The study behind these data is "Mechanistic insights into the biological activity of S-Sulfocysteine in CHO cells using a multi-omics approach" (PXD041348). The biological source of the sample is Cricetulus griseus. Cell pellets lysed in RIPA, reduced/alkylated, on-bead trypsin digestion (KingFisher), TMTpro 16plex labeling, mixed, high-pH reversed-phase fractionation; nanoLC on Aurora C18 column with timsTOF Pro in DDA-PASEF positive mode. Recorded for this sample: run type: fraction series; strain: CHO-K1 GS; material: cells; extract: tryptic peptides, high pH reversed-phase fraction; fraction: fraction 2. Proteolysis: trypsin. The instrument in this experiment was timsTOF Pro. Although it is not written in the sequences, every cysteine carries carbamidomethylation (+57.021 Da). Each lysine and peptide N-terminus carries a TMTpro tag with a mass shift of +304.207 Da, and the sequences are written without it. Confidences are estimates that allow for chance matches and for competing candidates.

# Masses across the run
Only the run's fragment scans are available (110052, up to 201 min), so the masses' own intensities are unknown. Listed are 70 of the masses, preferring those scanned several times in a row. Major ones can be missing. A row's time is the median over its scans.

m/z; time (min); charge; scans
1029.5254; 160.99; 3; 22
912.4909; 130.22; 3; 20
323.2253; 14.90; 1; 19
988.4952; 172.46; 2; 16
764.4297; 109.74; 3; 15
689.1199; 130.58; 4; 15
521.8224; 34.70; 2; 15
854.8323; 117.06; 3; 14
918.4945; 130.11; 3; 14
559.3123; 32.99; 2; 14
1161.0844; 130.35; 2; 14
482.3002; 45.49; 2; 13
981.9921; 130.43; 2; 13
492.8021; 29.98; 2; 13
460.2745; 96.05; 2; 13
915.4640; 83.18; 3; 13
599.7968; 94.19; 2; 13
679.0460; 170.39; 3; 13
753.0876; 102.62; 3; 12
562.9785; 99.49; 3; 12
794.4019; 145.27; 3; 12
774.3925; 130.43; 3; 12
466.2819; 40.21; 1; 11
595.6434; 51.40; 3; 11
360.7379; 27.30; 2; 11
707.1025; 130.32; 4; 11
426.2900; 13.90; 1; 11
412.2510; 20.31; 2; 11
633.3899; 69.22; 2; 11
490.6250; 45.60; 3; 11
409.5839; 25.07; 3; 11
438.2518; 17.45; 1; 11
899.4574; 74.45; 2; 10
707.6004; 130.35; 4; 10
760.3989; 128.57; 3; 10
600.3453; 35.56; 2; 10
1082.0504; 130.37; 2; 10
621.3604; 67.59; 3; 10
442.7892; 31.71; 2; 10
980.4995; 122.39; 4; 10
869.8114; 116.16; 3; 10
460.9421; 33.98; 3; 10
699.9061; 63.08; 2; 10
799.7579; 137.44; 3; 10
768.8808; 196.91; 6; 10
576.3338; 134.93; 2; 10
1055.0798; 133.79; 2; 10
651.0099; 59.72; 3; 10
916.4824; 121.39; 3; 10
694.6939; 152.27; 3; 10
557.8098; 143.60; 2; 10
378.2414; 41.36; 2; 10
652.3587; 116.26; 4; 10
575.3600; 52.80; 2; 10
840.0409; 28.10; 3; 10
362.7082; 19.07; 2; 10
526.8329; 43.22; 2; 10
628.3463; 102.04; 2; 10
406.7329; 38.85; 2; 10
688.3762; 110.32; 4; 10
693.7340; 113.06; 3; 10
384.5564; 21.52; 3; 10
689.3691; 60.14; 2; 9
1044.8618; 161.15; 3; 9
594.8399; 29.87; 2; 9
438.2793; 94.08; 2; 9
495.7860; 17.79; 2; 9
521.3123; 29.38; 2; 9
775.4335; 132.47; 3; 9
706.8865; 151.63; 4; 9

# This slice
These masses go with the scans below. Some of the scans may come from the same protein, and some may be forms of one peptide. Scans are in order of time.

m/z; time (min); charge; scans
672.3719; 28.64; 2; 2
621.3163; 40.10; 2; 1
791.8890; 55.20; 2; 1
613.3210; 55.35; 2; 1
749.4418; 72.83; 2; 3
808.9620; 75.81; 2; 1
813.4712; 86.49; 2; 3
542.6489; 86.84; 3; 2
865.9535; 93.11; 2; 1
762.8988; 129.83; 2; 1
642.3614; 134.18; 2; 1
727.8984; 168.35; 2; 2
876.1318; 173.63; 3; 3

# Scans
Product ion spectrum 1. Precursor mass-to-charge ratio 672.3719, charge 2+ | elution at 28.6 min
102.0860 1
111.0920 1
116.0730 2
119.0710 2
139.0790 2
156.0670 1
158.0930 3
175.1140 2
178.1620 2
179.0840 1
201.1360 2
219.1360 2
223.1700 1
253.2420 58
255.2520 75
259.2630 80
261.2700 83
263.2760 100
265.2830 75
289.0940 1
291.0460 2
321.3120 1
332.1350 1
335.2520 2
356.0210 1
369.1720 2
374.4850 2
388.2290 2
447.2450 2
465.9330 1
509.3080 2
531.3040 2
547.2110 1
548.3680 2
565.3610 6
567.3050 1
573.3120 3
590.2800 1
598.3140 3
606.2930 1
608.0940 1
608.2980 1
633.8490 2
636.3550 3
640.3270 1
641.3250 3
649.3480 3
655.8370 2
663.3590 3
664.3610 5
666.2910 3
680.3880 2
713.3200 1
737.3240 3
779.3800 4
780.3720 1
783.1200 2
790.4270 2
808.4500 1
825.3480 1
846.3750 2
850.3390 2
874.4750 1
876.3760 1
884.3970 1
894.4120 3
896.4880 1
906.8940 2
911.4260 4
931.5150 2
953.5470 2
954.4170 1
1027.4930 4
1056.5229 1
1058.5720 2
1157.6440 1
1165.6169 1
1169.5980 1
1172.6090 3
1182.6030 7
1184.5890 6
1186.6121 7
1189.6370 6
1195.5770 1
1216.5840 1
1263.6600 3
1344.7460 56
Annotated peaks: 565.3610 y2 | 680.3880 y3 | 808.4500 y4 | 664.3610 b4 | 779.3800 b5 | 790.4270 y4-H2O | 663.3590 precursor-H2O 2+
Candidates:
* SGSQDNK (prob. 30%)
* other (prob. 70%)

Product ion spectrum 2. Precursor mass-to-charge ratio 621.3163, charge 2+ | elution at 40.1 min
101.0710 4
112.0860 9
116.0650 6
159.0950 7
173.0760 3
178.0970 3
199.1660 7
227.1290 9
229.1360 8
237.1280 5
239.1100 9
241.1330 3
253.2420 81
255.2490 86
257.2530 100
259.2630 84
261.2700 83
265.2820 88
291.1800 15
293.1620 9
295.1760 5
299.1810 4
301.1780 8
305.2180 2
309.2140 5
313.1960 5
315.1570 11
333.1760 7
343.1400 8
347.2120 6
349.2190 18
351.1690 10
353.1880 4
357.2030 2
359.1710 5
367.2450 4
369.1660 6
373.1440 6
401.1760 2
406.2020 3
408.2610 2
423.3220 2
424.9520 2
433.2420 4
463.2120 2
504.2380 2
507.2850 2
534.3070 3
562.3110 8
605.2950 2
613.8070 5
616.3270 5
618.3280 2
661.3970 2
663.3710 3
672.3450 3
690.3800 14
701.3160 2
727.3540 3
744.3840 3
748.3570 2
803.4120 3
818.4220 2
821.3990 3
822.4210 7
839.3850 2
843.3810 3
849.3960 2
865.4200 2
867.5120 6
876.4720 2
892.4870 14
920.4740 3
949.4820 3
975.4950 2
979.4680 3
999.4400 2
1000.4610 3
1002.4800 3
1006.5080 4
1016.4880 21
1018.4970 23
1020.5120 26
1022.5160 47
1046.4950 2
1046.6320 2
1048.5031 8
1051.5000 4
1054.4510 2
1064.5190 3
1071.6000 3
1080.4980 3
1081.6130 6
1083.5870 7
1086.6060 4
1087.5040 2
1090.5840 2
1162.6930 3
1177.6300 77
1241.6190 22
Annotated peaks: 562.3110 b2 | 690.3800 b3 | 821.3990 b4 | 920.4740 b5 | 616.3270 y5-CH4SO | 744.3840 y6-CH4SO | 803.4120 b4-H2O | 892.4870 a5 | 101.0710 immonium Q | 112.0860 immonium R-NH3
Candidates:
* EQQMVM(ox)R (prob. 75%)
* EQQM(ox)VMR (prob. 10%)
* other (prob. 15%)

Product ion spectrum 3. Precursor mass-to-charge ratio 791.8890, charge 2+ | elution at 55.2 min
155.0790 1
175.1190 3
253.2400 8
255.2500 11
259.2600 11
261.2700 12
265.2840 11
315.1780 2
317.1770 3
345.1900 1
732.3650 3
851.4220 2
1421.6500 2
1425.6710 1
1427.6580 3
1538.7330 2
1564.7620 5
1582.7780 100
Annotated peaks: 175.1190 y1 | 732.3650 y8 | 851.4220 b5 | 1582.7780 precursor
Candidates:
* GTWSDTSSGGPAR (prob. 60%)
* other (prob. 40%)

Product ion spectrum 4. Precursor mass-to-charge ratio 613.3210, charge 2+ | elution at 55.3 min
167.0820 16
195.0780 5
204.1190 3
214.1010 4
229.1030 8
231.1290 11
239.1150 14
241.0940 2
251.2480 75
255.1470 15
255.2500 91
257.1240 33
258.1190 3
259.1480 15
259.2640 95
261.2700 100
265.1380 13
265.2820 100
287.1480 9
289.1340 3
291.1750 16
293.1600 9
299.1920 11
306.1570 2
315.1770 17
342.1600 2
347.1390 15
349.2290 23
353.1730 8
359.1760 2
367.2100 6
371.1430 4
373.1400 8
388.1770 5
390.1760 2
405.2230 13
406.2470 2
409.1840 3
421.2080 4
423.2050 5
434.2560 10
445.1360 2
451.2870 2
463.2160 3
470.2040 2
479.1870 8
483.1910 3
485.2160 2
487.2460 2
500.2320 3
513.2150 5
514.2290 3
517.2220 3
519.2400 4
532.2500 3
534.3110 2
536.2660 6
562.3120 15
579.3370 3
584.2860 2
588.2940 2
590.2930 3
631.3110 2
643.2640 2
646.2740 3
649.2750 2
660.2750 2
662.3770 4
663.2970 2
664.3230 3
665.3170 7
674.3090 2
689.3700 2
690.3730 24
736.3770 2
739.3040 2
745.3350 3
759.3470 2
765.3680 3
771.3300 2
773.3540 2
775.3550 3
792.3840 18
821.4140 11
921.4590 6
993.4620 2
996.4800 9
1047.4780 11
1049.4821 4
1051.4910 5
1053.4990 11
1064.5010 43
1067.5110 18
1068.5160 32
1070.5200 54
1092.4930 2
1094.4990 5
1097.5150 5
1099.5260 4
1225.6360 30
Annotated peaks: 306.1570 y2 | 405.2230 y3 | 536.2660 y4 | 664.3230 y5 | 792.3840 y6 | 434.2560 b1 | 562.3120 b2 | 690.3730 b3 | 821.4140 b4 | 289.1340 y2-NH3 | 519.2400 y4-NH3 | 775.3550 y6-NH3 | 388.1770 y6-NH3 2+ | 534.3110 a2 | 662.3770 a3 | 1225.6360 precursor
Candidates:
* EQQMVMR (prob. 90%)

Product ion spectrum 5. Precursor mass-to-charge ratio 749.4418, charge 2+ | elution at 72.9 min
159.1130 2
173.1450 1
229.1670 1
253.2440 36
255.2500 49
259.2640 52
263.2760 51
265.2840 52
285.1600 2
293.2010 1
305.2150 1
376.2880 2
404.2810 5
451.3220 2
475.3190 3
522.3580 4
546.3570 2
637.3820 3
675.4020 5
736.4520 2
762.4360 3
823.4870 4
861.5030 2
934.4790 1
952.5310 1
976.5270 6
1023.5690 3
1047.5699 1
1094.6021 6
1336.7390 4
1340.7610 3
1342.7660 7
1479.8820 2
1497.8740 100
Annotated peaks: 451.3220 y1 | 522.3580 y2 | 637.3820 y3 | 736.4520 y4 | 823.4870 y5 | 952.5310 y6 | 1023.5690 y7 | 1094.6021 y8 | 404.2810 b1 | 475.3190 b2 | 546.3570 b3 | 675.4020 b4 | 762.4360 b5 | 861.5030 b6 | 976.5270 b7 | 1047.5699 b8 | 376.2880 a1 | 1497.8740 precursor | 305.2150 intact tag
Candidates:
* VAAESVDAK (prob. 90%)

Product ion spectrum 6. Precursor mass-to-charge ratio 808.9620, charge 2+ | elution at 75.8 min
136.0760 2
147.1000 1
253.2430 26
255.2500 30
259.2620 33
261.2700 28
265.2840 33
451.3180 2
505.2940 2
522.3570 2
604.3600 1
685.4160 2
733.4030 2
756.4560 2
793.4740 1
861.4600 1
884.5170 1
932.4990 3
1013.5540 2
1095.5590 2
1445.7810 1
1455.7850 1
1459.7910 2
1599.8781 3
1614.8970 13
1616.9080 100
Annotated peaks: 451.3180 y1 | 522.3570 y2 | 685.4160 y3 | 756.4560 y4 | 884.5170 y5 | 1013.5540 y6 | 505.2940 b2 | 604.3600 b3 | 733.4030 b4 | 861.4600 b5 | 932.4990 b6 | 1095.5590 b7 | 1616.9080 precursor | 136.0760 immonium Y
Candidates:
* AEVEQAYAK (prob. 90%)

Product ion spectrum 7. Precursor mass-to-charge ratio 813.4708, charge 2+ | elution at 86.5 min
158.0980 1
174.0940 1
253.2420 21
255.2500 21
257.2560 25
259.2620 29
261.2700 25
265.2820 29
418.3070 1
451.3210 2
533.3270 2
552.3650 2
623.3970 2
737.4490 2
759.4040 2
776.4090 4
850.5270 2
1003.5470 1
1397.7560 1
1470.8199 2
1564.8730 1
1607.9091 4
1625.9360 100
Annotated peaks: 451.3210 y1 | 552.3650 y2 | 623.3970 y3 | 737.4490 y4 | 850.5270 y5 | 533.3270 b2 | 776.4090 b4 | 1003.5470 b6 | 1625.9360 precursor
Candidates:
* LDQDINATK (prob. 90%)

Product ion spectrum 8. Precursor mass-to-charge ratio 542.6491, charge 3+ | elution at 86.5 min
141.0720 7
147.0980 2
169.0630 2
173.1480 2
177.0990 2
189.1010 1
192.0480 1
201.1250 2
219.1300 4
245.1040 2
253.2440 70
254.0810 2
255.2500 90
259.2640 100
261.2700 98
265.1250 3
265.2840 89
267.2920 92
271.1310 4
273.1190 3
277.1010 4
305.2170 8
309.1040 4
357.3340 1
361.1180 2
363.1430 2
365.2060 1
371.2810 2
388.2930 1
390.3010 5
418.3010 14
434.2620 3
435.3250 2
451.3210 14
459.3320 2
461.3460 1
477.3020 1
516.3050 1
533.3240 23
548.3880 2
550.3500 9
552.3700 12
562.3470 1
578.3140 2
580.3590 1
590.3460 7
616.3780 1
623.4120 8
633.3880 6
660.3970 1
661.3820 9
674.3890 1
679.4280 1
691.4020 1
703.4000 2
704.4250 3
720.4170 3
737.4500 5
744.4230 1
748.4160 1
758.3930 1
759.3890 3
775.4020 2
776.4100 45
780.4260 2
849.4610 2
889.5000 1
The same neutral mass as scan 7, at another charge and at about the same time. Recurring here: scan 7's b2, b4, y1, y2, y3 and y4.
Annotated peaks: 451.3210 y1 | 552.3700 y2 | 623.4120 y3 | 737.4500 y4 | 418.3010 b1 | 533.3240 b2 | 661.3820 b3 | 776.4100 b4 | 889.5000 b5 | 720.4170 y4-NH3 | 758.3930 b4-H2O | 759.3890 b4-NH3 | 390.3010 a1 | 633.3880 a3 | 748.4160 a4 | 305.2170 intact tag
Candidates:
* LDQDINATK (prob. 99%)

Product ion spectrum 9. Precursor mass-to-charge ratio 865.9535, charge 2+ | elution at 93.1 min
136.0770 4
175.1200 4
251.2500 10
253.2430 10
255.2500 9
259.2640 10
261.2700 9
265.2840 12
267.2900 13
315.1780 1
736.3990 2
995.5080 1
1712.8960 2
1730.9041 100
Annotated peaks: 175.1200 y1 | 736.3990 y6 | 995.5080 b7 | 1730.9041 precursor | 136.0770 immonium Y
Candidates:
* QGGEGYVPTSYLR (prob. 60%)
* other (prob. 40%)

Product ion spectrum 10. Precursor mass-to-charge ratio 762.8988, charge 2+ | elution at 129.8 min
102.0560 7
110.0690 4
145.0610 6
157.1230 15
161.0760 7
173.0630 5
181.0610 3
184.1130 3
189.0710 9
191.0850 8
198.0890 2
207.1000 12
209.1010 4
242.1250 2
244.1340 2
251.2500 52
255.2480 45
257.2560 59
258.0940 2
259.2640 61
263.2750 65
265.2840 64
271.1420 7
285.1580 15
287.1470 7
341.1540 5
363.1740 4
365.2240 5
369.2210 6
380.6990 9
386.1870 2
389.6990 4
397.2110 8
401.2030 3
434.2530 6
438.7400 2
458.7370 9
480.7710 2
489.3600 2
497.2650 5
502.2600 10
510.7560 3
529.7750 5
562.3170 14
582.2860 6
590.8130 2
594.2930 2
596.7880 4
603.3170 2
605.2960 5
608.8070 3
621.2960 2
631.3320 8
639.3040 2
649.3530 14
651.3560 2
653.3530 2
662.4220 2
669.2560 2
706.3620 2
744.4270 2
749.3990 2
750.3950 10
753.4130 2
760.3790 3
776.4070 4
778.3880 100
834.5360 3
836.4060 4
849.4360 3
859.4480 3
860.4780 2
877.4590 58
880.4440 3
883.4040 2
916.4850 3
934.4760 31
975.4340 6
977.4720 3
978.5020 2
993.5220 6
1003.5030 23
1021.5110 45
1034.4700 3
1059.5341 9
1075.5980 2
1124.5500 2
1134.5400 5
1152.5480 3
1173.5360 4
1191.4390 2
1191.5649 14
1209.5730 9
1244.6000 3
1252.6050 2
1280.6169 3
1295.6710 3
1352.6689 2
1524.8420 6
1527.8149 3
Annotated peaks: 434.2530 b1 | 562.3170 b2 | 649.3530 b3 | 778.3880 b4 | 877.4590 b5 | 934.4760 b6 | 1021.5110 b7 | 1152.5480 b8 | 1209.5730 b9 | 1280.6169 b10 | 631.3320 b3-H2O | 760.3790 b4-H2O | 859.4480 b5-H2O | 916.4850 b6-H2O | 1003.5030 b7-H2O | 1134.5400 b8-H2O | 1191.5649 b9-H2O | 750.3950 a4 | 993.5220 a7 | 1124.5500 a8 | 102.0560 immonium E
Candidates:
* EQSEVGSMGALL (prob. 99%)

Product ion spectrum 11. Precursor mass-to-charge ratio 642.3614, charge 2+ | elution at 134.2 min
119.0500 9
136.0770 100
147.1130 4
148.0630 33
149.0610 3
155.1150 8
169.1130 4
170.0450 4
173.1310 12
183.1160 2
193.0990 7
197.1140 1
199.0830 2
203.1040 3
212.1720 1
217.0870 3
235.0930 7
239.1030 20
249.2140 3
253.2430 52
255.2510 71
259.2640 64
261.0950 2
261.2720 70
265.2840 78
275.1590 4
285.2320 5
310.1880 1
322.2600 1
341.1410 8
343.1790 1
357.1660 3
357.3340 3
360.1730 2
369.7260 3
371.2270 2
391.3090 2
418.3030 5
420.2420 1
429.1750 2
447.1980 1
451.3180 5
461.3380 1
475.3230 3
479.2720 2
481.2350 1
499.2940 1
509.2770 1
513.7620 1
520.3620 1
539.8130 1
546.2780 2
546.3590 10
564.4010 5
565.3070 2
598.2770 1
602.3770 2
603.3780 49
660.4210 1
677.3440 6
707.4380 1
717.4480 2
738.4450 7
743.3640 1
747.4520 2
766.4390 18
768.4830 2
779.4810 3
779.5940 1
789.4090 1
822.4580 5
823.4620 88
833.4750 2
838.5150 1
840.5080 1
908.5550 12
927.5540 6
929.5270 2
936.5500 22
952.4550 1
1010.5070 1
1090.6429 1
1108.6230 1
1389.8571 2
Annotated peaks: 148.0630 y1 | 235.0930 y2 | 418.3030 b1 | 475.3230 b2 | 546.3590 b3 | 603.3780 b4 | 766.4390 b5 | 823.4620 b6 | 936.5500 b7 | 738.4450 a5 | 908.5550 a7 | 371.2270 int GLLS | 136.0770 immonium Y
Candidates:
* LGAGYGLLSE (prob. 99%)

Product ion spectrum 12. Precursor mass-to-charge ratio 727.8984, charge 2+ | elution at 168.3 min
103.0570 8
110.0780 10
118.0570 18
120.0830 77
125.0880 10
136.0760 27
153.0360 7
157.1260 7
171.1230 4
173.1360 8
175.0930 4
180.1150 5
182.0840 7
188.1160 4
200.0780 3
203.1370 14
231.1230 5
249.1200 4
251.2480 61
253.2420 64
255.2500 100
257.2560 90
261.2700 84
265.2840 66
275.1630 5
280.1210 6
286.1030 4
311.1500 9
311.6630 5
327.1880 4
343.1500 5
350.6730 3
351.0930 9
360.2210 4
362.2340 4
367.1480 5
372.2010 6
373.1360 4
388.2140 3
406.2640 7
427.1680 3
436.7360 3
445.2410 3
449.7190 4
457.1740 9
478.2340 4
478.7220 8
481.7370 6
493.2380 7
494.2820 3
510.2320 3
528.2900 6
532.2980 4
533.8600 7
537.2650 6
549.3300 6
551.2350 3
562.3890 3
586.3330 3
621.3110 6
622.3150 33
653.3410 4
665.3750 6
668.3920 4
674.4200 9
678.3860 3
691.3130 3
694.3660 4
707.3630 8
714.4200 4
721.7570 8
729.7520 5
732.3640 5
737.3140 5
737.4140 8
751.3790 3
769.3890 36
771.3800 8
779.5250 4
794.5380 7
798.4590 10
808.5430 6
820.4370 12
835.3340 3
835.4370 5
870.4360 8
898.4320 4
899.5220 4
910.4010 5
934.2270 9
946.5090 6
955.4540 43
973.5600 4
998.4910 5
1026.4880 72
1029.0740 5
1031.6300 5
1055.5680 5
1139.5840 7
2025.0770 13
Annotated peaks: 203.1370 y2 | 362.2340 b1 | 622.3150 b3 | 769.3890 b4 | 898.4320 b5 | 955.4540 b6 | 1026.4880 b7 | 1139.5840 b8 | 668.3920 y7-H2O | 751.3790 b4-H2O | 870.4360 a5 | 998.4910 a7 | 120.0830 immonium F
Candidates:
* GMEFEGAIIAL (prob. 99%)

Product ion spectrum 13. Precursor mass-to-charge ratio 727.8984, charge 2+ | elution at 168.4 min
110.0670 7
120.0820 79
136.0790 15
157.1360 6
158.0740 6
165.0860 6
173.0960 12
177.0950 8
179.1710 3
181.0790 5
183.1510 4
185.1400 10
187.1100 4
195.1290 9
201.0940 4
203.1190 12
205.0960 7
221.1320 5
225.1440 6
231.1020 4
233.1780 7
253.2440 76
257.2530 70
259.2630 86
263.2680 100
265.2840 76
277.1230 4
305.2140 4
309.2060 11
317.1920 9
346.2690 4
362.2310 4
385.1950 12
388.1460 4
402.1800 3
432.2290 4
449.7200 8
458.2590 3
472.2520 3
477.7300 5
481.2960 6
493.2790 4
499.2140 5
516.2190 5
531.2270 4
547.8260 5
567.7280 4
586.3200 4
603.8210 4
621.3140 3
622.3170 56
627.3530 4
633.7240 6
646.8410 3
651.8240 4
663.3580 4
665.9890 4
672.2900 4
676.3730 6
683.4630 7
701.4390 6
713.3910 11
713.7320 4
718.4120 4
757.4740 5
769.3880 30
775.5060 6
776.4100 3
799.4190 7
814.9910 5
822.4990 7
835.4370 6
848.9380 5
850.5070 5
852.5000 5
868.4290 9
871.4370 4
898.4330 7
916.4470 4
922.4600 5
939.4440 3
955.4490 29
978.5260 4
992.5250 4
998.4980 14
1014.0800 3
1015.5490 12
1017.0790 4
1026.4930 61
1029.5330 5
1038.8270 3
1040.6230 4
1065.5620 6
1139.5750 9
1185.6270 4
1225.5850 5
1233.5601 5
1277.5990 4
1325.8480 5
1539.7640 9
The same precursor as scan 12 and at about the same time. Recurring here: that scan's b1, b3, b4, b5, b6, b7 and b8.
Annotated peaks: 362.2310 b1 | 493.2790 b2 | 622.3170 b3 | 769.3880 b4 | 898.4330 b5 | 955.4490 b6 | 1026.4930 b7 | 1139.5750 b8 | 998.4980 a7 | 120.0820 immonium F | 305.2140 intact tag
Candidates:
* GMEFEGAIIAL (prob. 99%)

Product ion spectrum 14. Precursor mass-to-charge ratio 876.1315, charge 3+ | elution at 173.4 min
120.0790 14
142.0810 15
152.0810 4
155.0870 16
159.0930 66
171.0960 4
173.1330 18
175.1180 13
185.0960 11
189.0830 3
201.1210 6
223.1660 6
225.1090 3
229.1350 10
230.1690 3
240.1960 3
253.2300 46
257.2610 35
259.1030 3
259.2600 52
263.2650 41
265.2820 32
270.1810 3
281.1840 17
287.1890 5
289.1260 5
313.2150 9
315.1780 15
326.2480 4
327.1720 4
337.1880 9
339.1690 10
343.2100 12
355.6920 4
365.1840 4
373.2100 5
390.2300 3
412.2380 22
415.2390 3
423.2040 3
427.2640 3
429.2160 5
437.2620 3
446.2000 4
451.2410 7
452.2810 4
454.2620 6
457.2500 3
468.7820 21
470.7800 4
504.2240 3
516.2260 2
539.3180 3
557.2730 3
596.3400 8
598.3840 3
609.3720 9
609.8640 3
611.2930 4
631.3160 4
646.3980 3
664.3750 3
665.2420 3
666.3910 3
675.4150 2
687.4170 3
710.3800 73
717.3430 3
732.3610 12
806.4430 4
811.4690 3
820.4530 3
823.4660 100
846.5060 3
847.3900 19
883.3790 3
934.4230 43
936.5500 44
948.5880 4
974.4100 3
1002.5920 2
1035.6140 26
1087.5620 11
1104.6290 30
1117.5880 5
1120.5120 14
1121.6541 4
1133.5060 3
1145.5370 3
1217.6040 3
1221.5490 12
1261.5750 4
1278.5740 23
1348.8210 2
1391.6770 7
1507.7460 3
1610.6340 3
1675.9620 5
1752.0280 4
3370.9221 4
Annotated peaks: 175.1180 y1 | 343.2100 y3 | 457.2500 y5 | 631.3160 y7 | 732.3610 y8 | 847.3900 y9 | 934.4230 y10 | 1120.5120 y11 | 1221.5490 y12 | 1278.5740 y13 | 1391.6770 y14 | 452.2810 b1 | 539.3180 b2 | 596.3400 b3 | 710.3800 b4 | 823.4660 b5 | 936.5500 b6 | 1035.6140 b7 | 1348.8210 b10 | 806.4430 b5-NH3 | 1104.6290 b8-H2O | 1675.9620 b13-NH3 | 259.1030 int SGN | 120.0790 immonium F | 159.0930 immonium W
Candidates:
* FSGNLLVSLLGTWSDTSSGGPAR (prob. 99%)

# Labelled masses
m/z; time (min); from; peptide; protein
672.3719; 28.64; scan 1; SGSQDNK (only a guess); Cdc42-interacting protein 4 (G3HCL8), if the peptide is right
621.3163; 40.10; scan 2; EQQMVM(ox)R (site uncertain); Sec61a1
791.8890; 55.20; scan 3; GTWSDTSSGGPAR (uncertain); Sec61a1, if the peptide is right
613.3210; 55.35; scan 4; EQQMVMR; Sec61a1
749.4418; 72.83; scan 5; VAAESVDAK; Cdc42-interacting protein 4 (G3HCL8)
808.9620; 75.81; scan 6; AEVEQAYAK; Cdc42-interacting protein 4 (G3HCL8)
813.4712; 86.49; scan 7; LDQDINATK; Cdc42-interacting protein 4 (G3HCL8)
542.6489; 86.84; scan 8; LDQDINATK; Cdc42-interacting protein 4 (G3HCL8)
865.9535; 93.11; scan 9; QGGEGYVPTSYLR (uncertain); Cdc42-interacting protein 4 (G3HCL8), if the peptide is right
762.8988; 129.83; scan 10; EQSEVGSMGALL; Sec61a1
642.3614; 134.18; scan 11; LGAGYGLLSE; Cdc42-interacting protein 4 (G3HCL8)
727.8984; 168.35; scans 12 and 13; GMEFEGAIIAL; Sec61a1
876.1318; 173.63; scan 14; FSGNLLVSLLGTWSDTSSGGPAR; Sec61a1

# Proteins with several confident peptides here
- Scans 2, 4, 10, 12, 13 and 14: 4 peptides of Protein transport protein Sec61 subunit alpha isoform X2 (Sec61a1, A0A8C2MAA1). These scans cover residues 206-216, 312-334, 396-402 and 464-475 of its 476 residues. Scan 3 may belong here too.
- Scans 5, 6, 7, 8 and 11: 4 peptides of Cdc42-interacting protein 4 (I79_008229, G3HCL8). These scans cover residues 36-44, 158-166, 227-236 and 254-262 of its 610 residues. Scans 1 and 9 may belong here too.